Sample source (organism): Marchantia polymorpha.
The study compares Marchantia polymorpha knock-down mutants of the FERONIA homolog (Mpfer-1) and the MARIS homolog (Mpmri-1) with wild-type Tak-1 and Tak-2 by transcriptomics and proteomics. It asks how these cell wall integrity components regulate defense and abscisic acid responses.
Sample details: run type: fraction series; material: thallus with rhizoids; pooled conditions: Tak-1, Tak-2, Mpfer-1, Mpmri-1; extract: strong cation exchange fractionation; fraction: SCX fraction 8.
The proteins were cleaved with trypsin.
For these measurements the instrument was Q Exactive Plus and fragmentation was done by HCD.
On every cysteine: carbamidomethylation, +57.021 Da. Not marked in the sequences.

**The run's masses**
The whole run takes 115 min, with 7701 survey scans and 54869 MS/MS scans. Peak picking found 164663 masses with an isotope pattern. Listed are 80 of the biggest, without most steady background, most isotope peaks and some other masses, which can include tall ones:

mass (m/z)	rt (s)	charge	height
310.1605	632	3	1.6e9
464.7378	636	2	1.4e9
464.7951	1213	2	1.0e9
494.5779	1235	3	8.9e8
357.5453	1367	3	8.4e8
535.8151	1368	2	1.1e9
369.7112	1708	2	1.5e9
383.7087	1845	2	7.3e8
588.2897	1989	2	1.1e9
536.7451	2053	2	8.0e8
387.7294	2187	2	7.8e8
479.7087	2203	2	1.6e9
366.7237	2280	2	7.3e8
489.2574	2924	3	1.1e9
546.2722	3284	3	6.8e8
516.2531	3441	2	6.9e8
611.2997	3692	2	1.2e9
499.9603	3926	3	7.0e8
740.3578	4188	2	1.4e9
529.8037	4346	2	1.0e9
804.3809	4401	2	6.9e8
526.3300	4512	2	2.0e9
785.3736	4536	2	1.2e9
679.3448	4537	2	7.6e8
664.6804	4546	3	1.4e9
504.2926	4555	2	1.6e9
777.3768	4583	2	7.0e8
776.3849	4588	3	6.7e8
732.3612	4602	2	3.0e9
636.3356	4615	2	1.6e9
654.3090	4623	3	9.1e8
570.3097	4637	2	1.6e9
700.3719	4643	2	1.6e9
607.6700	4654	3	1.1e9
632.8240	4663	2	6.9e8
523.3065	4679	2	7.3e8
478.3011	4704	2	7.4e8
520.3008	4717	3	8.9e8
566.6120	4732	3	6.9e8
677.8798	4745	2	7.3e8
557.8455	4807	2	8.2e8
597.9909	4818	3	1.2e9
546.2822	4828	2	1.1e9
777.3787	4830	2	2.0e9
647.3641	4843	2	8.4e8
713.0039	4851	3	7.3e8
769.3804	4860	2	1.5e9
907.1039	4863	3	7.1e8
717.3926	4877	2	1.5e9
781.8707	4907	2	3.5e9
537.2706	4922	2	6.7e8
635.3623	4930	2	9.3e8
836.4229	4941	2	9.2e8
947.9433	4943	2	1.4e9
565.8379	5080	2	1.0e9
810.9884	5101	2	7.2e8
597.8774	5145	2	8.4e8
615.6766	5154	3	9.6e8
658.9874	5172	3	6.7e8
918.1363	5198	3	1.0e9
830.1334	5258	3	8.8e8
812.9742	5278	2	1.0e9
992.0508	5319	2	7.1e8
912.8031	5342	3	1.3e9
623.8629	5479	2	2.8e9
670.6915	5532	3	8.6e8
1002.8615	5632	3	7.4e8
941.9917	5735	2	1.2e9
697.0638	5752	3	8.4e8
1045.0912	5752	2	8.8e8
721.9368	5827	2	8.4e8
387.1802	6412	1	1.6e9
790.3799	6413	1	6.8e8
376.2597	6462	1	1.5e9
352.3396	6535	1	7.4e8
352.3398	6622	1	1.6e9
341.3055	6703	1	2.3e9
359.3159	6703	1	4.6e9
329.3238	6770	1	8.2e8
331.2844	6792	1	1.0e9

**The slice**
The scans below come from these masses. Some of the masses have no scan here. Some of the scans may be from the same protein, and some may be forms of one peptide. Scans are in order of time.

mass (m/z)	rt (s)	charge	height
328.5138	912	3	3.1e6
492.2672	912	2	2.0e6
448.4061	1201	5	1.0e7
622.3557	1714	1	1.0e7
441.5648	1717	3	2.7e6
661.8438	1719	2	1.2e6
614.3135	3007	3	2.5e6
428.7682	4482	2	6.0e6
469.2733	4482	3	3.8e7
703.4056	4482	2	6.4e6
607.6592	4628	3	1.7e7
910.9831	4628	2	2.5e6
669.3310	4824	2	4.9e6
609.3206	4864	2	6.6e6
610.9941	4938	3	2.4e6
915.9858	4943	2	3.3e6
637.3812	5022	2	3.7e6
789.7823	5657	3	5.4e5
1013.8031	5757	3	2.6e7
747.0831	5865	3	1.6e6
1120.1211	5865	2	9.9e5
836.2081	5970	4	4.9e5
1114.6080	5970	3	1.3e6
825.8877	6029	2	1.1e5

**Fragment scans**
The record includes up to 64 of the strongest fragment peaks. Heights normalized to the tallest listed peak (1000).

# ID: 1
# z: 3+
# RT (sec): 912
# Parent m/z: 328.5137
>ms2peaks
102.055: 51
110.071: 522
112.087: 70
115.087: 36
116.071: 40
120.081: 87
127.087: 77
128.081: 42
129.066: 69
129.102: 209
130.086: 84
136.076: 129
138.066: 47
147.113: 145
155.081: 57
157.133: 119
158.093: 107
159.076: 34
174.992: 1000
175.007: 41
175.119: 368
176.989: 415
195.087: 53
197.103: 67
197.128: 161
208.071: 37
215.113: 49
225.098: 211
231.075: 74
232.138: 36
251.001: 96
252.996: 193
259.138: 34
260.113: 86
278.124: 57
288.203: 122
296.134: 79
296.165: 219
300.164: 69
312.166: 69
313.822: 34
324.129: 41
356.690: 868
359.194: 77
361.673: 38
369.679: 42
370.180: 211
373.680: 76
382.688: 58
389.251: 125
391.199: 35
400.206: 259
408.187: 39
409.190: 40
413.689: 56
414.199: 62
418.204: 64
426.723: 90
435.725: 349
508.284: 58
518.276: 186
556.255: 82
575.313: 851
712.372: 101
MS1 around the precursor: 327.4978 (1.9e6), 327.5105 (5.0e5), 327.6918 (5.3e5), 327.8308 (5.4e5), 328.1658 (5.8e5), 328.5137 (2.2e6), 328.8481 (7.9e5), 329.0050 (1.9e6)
Ions assigned: y1 (175.12), y3 (389.25), y5 (575.31), y6 (712.37), y6++ (356.69), y7++ (400.21), y8++ (435.73), y1-NH3 (158.09), y2-NH3 (259.14), y7-H2O++ (391.20), y8-H2O++ (426.72), a2 (157.13), AS internal (159.08), HG internal (195.09), SH-CO internal (197.10), SH internal (225.10), ASH-H2O internal (278.12), ASH internal (296.13), HGE internal (324.13), immonium E (102.06), immonium H (110.07), immonium R-NH3 (112.09)
Interpretation: LASHGELTR
Confidence: high, 99%

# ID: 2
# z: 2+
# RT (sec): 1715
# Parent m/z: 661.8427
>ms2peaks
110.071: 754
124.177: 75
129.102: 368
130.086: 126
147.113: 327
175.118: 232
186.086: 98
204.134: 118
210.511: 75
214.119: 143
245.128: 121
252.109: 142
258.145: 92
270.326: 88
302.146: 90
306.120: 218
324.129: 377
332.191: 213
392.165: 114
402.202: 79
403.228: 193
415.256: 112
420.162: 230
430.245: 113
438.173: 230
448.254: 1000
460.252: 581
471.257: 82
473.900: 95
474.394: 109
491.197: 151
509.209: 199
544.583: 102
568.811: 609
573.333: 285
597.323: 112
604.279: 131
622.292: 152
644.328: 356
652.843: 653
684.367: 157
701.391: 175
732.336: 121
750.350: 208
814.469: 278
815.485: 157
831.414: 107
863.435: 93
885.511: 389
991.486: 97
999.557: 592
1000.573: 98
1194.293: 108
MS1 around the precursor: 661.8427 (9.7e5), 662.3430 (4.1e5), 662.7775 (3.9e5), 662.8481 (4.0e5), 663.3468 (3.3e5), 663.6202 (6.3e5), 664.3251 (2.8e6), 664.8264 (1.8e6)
Ions assigned: y1 (147.11), y3 (332.19), y4 (403.23), y5 (460.25), y6 (573.33), y7 (701.39), y8 (814.47), y9 (885.51), y10 (999.56), y11++ (568.81), y12++ (597.32), b3 (324.13), b4 (438.17), b5 (509.21), b6 (622.29), b7 (750.35), b8 (863.44), b10 (991.49), y1-H2O (129.10), y1-NH3 (130.09), y2-NH3 (258.15), y7-NH3 (684.37), b3-H2O (306.12), b4-H2O (420.16), b5-H2O (491.20), b6-H2O (604.28), b7-H2O (732.34), precursor-H2O++ (652.84), NA internal (186.09), HN internal (252.11), immonium H (110.07)
Interpretation: EGHNALQIGAGQK
Confidence: high, 99%

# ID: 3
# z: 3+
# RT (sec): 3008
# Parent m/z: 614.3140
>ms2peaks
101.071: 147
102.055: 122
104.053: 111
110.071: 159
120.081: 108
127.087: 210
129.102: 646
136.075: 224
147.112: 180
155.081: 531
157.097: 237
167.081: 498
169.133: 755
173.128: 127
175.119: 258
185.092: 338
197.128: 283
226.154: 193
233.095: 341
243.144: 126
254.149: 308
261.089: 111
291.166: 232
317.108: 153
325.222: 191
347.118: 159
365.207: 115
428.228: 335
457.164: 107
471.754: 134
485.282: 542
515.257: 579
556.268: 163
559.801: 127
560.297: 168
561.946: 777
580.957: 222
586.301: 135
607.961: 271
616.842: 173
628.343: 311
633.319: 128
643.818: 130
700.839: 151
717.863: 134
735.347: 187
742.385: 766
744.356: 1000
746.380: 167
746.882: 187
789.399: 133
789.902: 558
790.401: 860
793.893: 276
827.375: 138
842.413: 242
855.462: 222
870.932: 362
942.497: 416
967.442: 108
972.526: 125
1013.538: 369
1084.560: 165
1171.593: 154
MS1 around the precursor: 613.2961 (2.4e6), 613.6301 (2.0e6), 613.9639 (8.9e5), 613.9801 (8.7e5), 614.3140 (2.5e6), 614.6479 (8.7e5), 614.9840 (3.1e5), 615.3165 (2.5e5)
Ions assigned: y1 (147.11), y3 (291.17), y4 (428.23), y5 (515.26), y6 (628.34), y7 (742.39), y8 (855.46), y9 (942.50), y9++ (471.75), y10 (1013.54), y11 (1084.56), y12 (1171.59), y12++ (586.30), y13++ (643.82), y14++ (700.84), y15++ (744.36), y16++ (793.89), y17++ (842.41), y17+++ (561.95), y18++ (870.93), y18+++ (580.96), b2 (157.10), b3 (254.15), b9 (827.38), y15-H2O++ (735.35), b11-H2O (967.44), a2 (129.10), a3 (226.15), GP-CO internal (127.09), GP internal (155.08), PV-CO internal (169.13), PV internal (197.13), SND internal (317.11), immonium H (110.07)
Interpretation: VGPVSNDSAASLNISHSGK via the M+1 peak
Confidence: high, 99%

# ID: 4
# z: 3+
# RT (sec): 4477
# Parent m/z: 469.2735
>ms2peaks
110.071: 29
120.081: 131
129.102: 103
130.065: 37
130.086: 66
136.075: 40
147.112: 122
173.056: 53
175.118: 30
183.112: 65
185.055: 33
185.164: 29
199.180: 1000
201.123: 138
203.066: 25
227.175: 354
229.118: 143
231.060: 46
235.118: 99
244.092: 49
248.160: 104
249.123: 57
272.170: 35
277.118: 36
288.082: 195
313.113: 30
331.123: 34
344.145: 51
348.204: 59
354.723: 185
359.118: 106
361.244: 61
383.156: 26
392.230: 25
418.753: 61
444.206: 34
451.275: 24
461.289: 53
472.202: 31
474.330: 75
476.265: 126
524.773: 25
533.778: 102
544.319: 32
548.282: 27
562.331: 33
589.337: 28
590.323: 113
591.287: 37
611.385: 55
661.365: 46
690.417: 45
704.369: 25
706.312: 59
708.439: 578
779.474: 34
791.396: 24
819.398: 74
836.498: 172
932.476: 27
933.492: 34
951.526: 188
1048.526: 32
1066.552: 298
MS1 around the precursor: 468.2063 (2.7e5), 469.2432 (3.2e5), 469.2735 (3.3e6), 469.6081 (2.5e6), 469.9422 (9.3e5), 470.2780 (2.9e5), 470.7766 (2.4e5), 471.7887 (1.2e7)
Ions assigned: y1 (147.11), y2 (248.16), y3 (361.24), y4 (474.33), y5 (611.39), y6 (708.44), y6++ (354.72), y7 (779.47), y8 (836.50), y8++ (418.75), y9 (951.53), y9++ (476.27), y10 (1066.55), y10++ (533.78), y11++ (590.32), b2 (227.18), b9 (932.48), y1-H2O (129.10), y1-NH3 (130.09), y10-H2O++ (524.77), a2 (199.18), DG internal (173.06), LD-CO internal (201.12), DD-CO internal (203.07), LD internal (229.12), DD internal (231.06), PH internal (235.12), DGA internal (244.09), DDG internal (288.08), LDD internal (344.15), PHL internal (348.20), DDGA internal (359.12), PHLL internal (461.29), PHLLT internal (562.33), immonium H (110.07)
Interpretation: ILLDDGAPHLLTK
Confidence: high, 99%

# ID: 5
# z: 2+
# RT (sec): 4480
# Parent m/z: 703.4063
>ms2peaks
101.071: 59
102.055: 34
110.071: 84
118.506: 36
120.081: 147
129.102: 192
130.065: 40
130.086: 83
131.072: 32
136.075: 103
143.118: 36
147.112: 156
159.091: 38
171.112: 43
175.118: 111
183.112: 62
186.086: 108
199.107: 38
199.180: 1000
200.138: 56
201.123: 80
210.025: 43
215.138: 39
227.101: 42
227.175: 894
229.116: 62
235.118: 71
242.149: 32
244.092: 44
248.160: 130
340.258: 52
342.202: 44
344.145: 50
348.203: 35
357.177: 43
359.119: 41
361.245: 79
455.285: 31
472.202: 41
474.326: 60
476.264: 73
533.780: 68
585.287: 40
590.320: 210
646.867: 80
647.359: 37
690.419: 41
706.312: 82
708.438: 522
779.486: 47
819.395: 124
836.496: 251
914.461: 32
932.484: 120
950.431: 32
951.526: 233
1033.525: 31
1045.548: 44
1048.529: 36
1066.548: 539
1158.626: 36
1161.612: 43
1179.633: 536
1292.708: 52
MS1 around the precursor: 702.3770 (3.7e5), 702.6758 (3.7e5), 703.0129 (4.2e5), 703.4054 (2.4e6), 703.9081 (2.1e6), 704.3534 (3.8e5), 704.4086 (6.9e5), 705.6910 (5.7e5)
Same neutral mass as scan 4, in a different charge state and at about the same time. The peaks in common include that scan's y4, y6, y8, y9, y9++, y10, y10++ and y11++.
Ions assigned: y1 (147.11), y2 (248.16), y3 (361.25), y4 (474.33), y6 (708.44), y8 (836.50), y9 (951.53), y9++ (476.26), y10 (1066.55), y10++ (533.78), y11 (1179.63), y11++ (590.32), y12 (1292.71), y12++ (646.87), b2 (227.18), b3 (340.26), b4 (455.29), b9 (932.48), y1-H2O (129.10), y1-NH3 (130.09), a2 (199.18), LD-CO internal (201.12), LT internal (215.14), LD internal (229.12), PH internal (235.12), DGA internal (244.09), LLD internal (342.20), LDD internal (344.15), PHL internal (348.20), DDGA internal (359.12), immonium H (110.07)
Interpretation: ILLDDGAPHLLTK
Confidence: high, 99%

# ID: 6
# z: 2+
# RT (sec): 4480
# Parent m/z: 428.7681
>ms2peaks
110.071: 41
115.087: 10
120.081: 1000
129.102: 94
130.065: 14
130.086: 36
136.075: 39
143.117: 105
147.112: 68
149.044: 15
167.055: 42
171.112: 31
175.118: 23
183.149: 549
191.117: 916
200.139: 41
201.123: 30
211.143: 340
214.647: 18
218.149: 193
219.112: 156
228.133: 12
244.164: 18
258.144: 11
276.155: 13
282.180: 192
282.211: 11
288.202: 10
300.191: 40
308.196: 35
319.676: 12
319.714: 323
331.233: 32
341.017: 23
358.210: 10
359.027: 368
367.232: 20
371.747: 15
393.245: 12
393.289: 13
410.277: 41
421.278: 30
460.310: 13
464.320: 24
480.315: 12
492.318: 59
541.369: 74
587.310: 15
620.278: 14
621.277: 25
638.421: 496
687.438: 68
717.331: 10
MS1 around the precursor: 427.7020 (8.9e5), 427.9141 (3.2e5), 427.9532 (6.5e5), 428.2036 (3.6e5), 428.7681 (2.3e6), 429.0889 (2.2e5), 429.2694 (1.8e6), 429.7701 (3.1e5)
Ions assigned: y1 (147.11), y2 (218.15), y3 (331.23), y4++ (214.65), y5 (541.37), y6 (638.42), y6++ (319.71), y7++ (393.25), b2 (219.11), y1-H2O (129.10), y1-NH3 (130.09), y2-H2O (200.14), y2-NH3 (201.12), y4-H2O (410.28), a2 (191.12), PI-CO internal (183.15), PI internal (211.14), PLA internal (282.18), PIP internal (308.20), FPI internal (358.21), PIPL internal (421.28), PIPLA internal (492.32), immonium F (120.08)
Interpretation: AFPIPLAK
Confidence: high, 99%

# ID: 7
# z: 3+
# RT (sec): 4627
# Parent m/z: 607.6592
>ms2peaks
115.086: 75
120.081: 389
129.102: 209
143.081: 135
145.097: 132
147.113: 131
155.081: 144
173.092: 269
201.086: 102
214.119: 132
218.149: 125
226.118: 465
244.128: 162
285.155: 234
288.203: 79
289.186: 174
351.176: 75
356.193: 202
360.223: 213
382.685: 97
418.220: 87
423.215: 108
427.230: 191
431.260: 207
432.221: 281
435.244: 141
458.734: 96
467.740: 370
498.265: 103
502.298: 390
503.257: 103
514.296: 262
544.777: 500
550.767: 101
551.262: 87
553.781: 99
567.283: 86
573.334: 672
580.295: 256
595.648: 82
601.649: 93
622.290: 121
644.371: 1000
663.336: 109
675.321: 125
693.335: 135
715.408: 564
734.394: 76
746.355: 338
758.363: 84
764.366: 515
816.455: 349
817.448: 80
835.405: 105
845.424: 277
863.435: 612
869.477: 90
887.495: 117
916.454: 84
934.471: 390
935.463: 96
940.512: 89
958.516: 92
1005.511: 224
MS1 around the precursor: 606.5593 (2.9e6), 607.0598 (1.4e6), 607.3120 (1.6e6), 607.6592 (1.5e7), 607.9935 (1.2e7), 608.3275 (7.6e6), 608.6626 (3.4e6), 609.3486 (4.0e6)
Ions assigned: y1 (147.11), y2 (218.15), y3 (289.19), y3++ (145.10), y4 (360.22), y5 (431.26), y6 (502.30), y7 (573.33), y8 (644.37), y9 (715.41), y10 (816.46), y11 (887.50), b2 (201.09), b7 (622.29), b8 (693.34), b9 (764.37), b9++ (382.69), b10 (863.44), b10++ (432.22), b11 (934.47), b11++ (467.74), b12 (1005.51), b12++ (503.26), b13++ (553.78), y1-H2O (129.10), y11-H2O (869.48), y11-H2O++ (435.24), y12-H2O (940.51), b8-H2O (675.32), b9-H2O (746.36), b10-H2O (845.42), b10-H2O++ (423.22), b11-H2O (916.45), b11-H2O++ (458.73), b13-H2O++ (544.78), b14-H2O++ (580.30), a2 (173.09), a3 (244.13), precursor-H2O+++ (601.65), AA-CO internal (115.09), AA internal (143.08), AAA internal (214.12), AAAA internal (285.16), AAAH internal (351.18)
Interpretation: EAAAAHAAAVAATAAAAAAAAK
Confidence: high, 99%

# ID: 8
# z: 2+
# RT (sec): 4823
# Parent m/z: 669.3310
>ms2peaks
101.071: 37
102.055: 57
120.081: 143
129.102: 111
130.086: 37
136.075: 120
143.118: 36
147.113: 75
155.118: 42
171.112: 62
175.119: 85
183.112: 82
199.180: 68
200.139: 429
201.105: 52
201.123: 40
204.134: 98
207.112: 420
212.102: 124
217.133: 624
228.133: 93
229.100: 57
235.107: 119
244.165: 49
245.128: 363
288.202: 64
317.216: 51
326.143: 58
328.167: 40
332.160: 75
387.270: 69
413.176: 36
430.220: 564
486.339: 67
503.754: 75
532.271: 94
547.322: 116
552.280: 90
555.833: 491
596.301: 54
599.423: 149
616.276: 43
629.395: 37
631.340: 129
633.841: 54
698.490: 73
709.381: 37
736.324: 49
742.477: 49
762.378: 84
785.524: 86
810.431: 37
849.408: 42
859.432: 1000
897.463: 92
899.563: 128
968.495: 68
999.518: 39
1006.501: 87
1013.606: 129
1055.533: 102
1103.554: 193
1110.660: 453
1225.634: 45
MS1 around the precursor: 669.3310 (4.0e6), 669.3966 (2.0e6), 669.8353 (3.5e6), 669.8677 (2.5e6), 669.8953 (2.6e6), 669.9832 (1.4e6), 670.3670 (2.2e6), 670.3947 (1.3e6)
Ions assigned: y1 (147.11), y2 (244.17), y5 (532.27), y6 (631.34), y7 (762.38), y8 (859.43), y8++ (430.22), y9 (1006.50), y9++ (503.75), y10 (1103.55), y10++ (552.28), b2 (235.11), b3 (332.16), y1-H2O (129.10), y1-NH3 (130.09), a2 (207.11), PMV internal (328.17), PMVSSN internal (616.28), immonium F (120.08)
Interpretation: SFPFPMVSSNPK
Confidence: high, 99%

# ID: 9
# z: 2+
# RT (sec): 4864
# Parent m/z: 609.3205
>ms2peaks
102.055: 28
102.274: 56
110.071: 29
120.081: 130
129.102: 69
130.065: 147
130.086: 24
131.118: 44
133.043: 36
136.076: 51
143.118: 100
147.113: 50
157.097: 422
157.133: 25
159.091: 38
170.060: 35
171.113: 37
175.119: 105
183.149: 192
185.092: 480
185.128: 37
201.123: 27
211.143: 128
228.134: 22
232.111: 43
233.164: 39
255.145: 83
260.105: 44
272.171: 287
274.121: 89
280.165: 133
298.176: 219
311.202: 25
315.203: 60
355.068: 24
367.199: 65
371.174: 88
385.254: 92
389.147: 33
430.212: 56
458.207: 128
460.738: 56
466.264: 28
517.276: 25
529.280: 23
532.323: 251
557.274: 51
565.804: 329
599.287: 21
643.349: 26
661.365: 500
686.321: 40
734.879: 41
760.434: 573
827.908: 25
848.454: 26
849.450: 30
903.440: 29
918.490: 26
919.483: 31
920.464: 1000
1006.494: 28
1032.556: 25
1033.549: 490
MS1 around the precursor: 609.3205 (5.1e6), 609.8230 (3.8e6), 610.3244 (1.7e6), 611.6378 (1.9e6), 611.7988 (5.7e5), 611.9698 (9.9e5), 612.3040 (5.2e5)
Ions assigned: y1 (175.12), y2 (272.17), y3 (385.25), y4 (532.32), y5 (661.37), y6 (760.43), y7 (920.46), y7++ (460.74), y8 (1033.55), y8++ (517.28), y9++ (565.80), b2 (185.09), b3 (298.18), b4 (458.21), b5 (557.27), b6 (686.32), y2-NH3 (255.15), y5-H2O (643.35), y7-NH3 (903.44), b3-H2O (280.17), a2 (157.10), a4 (430.21), a5 (529.28), PL-CO internal (183.15), PL internal (211.14), CV-CO internal (232.11), CV internal (260.11), LC internal (274.12), PLC internal (371.17), CVE internal (389.15), PLCVE internal (599.29), immonium E (102.06), immonium F (120.08), immonium C(cam) (133.04)
Interpretation: SPLCVEFLPR
Confidence: high, 99%

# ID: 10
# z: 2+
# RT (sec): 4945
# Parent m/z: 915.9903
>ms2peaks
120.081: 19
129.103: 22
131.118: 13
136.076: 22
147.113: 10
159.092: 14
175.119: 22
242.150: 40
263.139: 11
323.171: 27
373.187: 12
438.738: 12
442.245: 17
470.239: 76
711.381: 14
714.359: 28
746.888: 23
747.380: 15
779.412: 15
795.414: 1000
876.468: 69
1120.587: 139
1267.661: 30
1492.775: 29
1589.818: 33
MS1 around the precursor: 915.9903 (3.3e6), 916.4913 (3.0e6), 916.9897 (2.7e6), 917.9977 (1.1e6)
Ions assigned: y1 (175.12), y8 (779.41), y9 (876.47), y9++ (438.74), y11 (1120.59), y12 (1267.66), y15 (1492.78), y15++ (746.89), y16 (1589.82), y16++ (795.41), b2 (242.15), b7 (711.38), QPP internal (323.17), PGAF internal (373.19), PPGAF internal (470.24), immonium F (120.08)
Interpretation: LQPPGAFPFPPPGGPQAR
Confidence: fairly high, 90%

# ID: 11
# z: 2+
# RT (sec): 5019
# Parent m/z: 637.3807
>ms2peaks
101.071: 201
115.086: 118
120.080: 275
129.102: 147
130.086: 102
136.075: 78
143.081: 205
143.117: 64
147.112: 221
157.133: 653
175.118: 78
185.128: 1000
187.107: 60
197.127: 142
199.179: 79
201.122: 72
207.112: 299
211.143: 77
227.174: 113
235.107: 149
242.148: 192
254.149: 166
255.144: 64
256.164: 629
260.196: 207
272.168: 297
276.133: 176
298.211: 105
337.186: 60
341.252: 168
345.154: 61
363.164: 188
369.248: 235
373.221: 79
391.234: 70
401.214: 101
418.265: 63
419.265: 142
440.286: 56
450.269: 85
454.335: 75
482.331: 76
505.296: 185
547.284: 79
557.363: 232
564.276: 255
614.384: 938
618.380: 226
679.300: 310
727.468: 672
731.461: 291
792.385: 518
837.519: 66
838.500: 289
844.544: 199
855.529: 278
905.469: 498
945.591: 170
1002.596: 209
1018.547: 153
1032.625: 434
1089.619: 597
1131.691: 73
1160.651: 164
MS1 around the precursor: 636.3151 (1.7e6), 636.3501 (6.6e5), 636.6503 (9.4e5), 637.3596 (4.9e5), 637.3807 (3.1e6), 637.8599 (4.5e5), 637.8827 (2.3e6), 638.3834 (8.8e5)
Ions assigned: y1 (147.11), y2 (260.20), y5 (557.36), y6 (614.38), y7 (727.47), y8 (855.53), y9 (1002.60), y10 (1089.62), y11 (1160.65), b2 (185.13), b5 (547.28), y1-H2O (129.10), y1-NH3 (130.09), y8-H2O (837.52), y8-NH3 (838.50), y8-H2O++ (419.27), b3-H2O (254.15), b4-H2O (401.21), a2 (157.13), IL-CO internal (199.18), SI internal (201.12), SF-CO internal (207.11), IL internal (227.17), SF internal (235.11), QI internal (242.15), FQ internal (276.13), SFQ-H2O internal (345.15), SFQ internal (363.16), immonium Q (101.07), immonium F (120.08)
Interpretation: LASFQIGPSILK
Confidence: high, 99%

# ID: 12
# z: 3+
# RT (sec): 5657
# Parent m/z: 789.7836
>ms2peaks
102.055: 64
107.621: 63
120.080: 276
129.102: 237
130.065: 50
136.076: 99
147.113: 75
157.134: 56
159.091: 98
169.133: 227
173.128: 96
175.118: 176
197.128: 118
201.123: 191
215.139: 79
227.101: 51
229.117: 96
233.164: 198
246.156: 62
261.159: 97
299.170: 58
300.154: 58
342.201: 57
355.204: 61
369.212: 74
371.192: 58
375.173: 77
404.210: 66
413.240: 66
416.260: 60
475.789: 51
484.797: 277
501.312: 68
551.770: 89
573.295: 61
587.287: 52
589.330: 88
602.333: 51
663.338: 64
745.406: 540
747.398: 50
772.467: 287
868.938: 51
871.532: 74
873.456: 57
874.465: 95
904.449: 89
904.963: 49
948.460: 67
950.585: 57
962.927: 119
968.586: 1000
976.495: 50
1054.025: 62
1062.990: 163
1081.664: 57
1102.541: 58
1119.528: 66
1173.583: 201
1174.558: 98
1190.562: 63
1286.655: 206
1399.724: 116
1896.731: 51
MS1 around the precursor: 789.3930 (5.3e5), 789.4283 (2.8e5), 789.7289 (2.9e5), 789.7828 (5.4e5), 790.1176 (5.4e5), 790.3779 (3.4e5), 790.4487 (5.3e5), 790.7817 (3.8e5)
Ions assigned: y1 (175.12), y4 (501.31), y7 (772.47), y8 (871.53), y9 (968.59), y9++ (484.80), y10 (1081.66), b5 (589.33), b10 (1102.54), b10++ (551.77), b11 (1173.58), b11++ (587.29), b12 (1286.66), b13 (1399.72), y9-H2O (950.59), y9-H2O++ (475.79), PV-CO internal (169.13), PV internal (197.13), TI internal (215.14), DAL internal (300.15), DALL internal (413.24), immonium E (102.06), immonium F (120.08)
Interpretation: KLAEFPVSDDALLPVGTILNVR
Confidence: fairly high, 90%

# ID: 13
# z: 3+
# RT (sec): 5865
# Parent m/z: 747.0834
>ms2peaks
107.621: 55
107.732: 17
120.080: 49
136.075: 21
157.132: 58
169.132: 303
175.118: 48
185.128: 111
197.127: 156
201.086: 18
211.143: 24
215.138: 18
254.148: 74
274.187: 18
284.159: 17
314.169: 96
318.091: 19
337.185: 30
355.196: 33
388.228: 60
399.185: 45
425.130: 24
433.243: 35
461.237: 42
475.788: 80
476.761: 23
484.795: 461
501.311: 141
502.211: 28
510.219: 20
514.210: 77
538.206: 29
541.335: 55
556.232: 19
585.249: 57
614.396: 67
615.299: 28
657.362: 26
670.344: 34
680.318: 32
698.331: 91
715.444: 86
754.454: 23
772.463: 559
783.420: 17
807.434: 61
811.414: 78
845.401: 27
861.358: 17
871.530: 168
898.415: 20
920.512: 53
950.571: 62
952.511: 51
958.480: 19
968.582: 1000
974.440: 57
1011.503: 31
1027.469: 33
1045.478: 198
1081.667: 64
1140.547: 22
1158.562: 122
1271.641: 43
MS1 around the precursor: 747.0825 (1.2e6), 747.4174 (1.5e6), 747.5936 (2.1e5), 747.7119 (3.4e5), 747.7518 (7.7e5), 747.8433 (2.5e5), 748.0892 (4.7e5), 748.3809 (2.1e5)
Compared with scan 12, this peptide measures about 128.10 Da lighter. Shared peaks include that scan's y1, y4, y7, y8, y9, y9++ and y10. Shifted by that mass: scan 12's b5 to 461.24 (b4 here), b10 to 974.44 (b9 here), b11 to 1045.48 (b10 here), b12 to 1158.56 (b11 here), b13 to 1271.64 (b12 here).
Ions assigned: y1 (175.12), y2 (274.19), y3 (388.23), y4 (501.31), y5 (614.40), y6 (715.44), y7 (772.46), y8 (871.53), y9 (968.58), y9++ (484.80), y10 (1081.67), y10++ (541.34), b2 (185.13), b3 (314.17), b4 (461.24), b6 (657.36), b9 (974.44), b10 (1045.48), b11 (1158.56), b12 (1271.64), y7-H2O (754.45), y9-H2O (950.57), y9-H2O++ (475.79), y15-NH3++ (783.42), b10-H2O (1027.47), b11-H2O (1140.55), a2 (157.13), a4 (433.24), PV-CO internal (169.13), PV internal (197.13), AE internal (201.09), LP internal (211.14), TI internal (215.14), PVG internal (254.15), PVS internal (284.16), SDD internal (318.09), PVGT internal (355.20), PVSD internal (399.19), PVSDD internal (514.21), PVSDDA internal (585.25), immonium F (120.08)
Interpretation: LAEFPVSDDALLPVGTILNVR
Confidence: high, 99%

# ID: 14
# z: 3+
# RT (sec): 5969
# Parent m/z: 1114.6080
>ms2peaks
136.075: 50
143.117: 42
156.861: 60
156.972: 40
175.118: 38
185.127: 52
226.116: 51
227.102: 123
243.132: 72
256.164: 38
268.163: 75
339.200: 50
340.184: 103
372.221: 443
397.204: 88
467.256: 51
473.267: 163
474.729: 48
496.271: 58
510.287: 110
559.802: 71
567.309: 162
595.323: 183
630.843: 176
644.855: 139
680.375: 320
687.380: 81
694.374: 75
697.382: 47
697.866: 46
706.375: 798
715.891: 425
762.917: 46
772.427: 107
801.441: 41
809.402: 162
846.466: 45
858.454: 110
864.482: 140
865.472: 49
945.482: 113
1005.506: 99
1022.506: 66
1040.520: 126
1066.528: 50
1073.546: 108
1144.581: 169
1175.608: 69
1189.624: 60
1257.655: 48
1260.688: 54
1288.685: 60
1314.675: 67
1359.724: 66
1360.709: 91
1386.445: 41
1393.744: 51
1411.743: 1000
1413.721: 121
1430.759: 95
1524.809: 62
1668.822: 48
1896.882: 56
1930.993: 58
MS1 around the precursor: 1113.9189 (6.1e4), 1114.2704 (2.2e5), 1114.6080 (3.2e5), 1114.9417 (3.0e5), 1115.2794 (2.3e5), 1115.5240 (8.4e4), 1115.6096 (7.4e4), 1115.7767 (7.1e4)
Ions assigned: y3 (372.22), y4 (473.27), y8 (801.44), y9 (858.45), y10 (945.48), y11 (1073.55), y12 (1144.58), y13 (1257.66), y14 (1314.68), y15 (1411.74), y15++ (706.38), y16 (1524.81), y16++ (762.92), y27++ (1288.69), b3 (268.16), b4 (397.20), b5 (510.29), b6 (567.31), b9 (864.48), b12 (1175.61), b14 (1359.72), b15 (1430.76), y15-H2O (1393.74), y15-NH3++ (697.87), b9-H2O (846.47), a2 (143.12), LA internal (185.13), PQ internal (226.12), PE internal (227.10), EL internal (243.13), LAA internal (256.16), PGLA internal (339.20), PEL internal (340.18), PGLAQ internal (467.26)
Interpretation: AVPELGPTVDPVLAALESGLPGLAQSGGTGLTPQK via the M+1 peak
Confidence: high, 99%

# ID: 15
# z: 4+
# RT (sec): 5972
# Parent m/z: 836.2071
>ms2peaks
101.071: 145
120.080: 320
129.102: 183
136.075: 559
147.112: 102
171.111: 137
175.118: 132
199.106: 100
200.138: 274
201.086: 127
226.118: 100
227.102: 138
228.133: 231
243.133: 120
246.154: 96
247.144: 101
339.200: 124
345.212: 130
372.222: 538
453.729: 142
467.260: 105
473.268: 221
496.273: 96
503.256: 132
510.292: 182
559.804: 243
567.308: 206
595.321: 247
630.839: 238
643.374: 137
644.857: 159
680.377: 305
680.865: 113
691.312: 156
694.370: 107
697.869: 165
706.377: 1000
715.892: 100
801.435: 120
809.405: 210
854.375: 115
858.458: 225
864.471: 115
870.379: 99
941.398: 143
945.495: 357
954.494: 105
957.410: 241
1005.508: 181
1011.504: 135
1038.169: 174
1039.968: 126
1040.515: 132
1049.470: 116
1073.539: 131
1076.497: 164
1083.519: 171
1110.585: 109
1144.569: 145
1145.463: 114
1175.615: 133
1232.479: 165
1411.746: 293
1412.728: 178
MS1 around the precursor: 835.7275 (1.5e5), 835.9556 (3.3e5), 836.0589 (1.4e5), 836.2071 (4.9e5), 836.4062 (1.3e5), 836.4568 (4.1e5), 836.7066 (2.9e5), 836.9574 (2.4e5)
Ions assigned: y1 (147.11), y3 (372.22), y4 (473.27), y6 (643.37), y8 (801.44), y9 (858.46), y10 (945.50), y11 (1073.54), y12 (1144.57), y15 (1411.75), y15++ (706.38), b2 (171.11), b5 (510.29), b6 (567.31), b9 (864.47), b12 (1175.62), y1-H2O (129.10), y4-H2O++ (228.13), y15-NH3++ (697.87), PGLA internal (339.20), PGLAQ internal (467.26), immonium Q (101.07)
Interpretation: AVPELGPTVDPVLAALESGLPGLAQSGGTGLTPQK via the M+1 peak
Confidence: fairly high, 90%

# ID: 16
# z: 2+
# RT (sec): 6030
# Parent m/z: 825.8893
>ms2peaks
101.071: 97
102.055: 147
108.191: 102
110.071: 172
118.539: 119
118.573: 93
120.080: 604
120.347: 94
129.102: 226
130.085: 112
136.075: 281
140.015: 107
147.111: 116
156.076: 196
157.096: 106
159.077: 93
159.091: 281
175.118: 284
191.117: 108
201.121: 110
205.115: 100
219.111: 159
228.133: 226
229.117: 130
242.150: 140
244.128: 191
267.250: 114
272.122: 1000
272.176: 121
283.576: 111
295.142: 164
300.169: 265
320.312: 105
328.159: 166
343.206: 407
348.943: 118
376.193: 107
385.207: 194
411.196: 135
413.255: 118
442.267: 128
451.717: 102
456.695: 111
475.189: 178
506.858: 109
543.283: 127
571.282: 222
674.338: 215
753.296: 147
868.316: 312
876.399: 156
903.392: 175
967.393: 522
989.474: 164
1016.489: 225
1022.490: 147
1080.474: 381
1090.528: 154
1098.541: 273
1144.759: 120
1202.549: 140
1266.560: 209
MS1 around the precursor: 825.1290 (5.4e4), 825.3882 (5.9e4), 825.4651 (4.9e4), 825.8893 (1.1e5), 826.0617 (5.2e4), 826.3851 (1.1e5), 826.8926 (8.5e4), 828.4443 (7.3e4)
Ions assigned: y1 (156.08), y3 (328.16), y4 (475.19), y6 (753.30), y7 (868.32), y8 (967.39), y9 (1080.47), y10 (1266.56), b3 (272.12), b4 (385.21), b5 (571.28), y4-CH4SO (411.20), y8-CH4SO (903.39), y10-CH4SO (1202.55), a3 (244.13), GV-CO internal (129.10), GV internal (157.10), LW internal (300.17), immonium H (110.07), immonium F (120.08), immonium W (159.09)
Interpretation: DGVLWLVDMFM[Oxidation]TAH
Confidence: fairly high, 90%
Alternatives: DGVLWLVDM[Oxidation]FMTAH (very low, 5%)
The peaks do not settle the modification site.

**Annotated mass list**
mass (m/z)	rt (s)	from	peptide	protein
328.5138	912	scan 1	LASHGELTR	Uncharacterized protein (A0A176W1P3)
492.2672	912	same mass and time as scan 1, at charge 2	LASHGELTR	Uncharacterized protein (A0A176W1P3)
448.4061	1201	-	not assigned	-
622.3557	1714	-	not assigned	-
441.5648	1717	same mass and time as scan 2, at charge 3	EGHNALQIGAGQK	Large ribosomal subunit protein uL3m (A0A176VR44)
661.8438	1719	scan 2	EGHNALQIGAGQK	Large ribosomal subunit protein uL3m (A0A176VR44)
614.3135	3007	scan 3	VGPVSNDSAASLNISHSGK via the M+1 peak	Uncharacterized protein (A0A176W1P3)
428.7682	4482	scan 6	AFPIPLAK	Uncharacterized protein (A0A176W1P3)
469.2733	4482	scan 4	ILLDDGAPHLLTK	Uncharacterized protein (A0A176W1P3)
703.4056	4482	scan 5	ILLDDGAPHLLTK	Uncharacterized protein (A0A176W1P3)
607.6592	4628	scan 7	EAAAAHAAAVAATAAAAAAAAK	Uncharacterized protein (A0A176W1P3)
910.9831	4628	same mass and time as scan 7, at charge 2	EAAAAHAAAVAATAAAAAAAAK	Uncharacterized protein (A0A176W1P3)
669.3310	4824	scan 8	SFPFPMVSSNPK	Uncharacterized protein (A0A176W1P3)
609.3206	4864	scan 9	SPLCVEFLPR	Uncharacterized protein (A0A176W1P3)
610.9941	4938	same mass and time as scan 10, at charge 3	LQPPGAFPFPPPGGPQAR	Uncharacterized protein (A0A176W1P3)
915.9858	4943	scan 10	LQPPGAFPFPPPGGPQAR	Uncharacterized protein (A0A176W1P3)
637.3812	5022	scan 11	LASFQIGPSILK	Uncharacterized protein (A0A176W1P3)
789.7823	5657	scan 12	KLAEFPVSDDALLPVGTILNVR	Large ribosomal subunit protein uL3m (A0A176VR44)
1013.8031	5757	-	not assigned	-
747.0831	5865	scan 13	LAEFPVSDDALLPVGTILNVR	Large ribosomal subunit protein uL3m (A0A176VR44)
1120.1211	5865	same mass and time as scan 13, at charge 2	LAEFPVSDDALLPVGTILNVR	Large ribosomal subunit protein uL3m (A0A176VR44)
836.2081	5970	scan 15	AVPELGPTVDPVLAALESGLPGLAQSGGTGLTPQK via the M+1 peak	Uncharacterized protein (A0A176W1P3)
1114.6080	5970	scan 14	AVPELGPTVDPVLAALESGLPGLAQSGGTGLTPQK via the M+1 peak	Uncharacterized protein (A0A176W1P3)
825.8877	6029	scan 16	DGVLWLVDMFM[Oxidation]TAH (site uncertain)	Uncharacterized protein (A0A176W1P3)

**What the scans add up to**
- Scans 1, 3, 4, 5, 6, 7, 8, 9, 10, 11, 14, 15 and 16: 11 peptides of Uncharacterized protein (AXG93_4324s1290, A0A176W1P3). These scans cover residues 169-178, 472-490, 555-576, 581-593, 803-814, 869-882, 1054-1062, 1139-1173, 1365-1390 and 1412-1423 of its 1478 residues.
- Scans 2, 12 and 13: 3 peptides of Large ribosomal subunit protein uL3m (AXG93_3348s1020, A0A176VR44). These scans cover residues 157-169 and 192-213 of its 363 residues.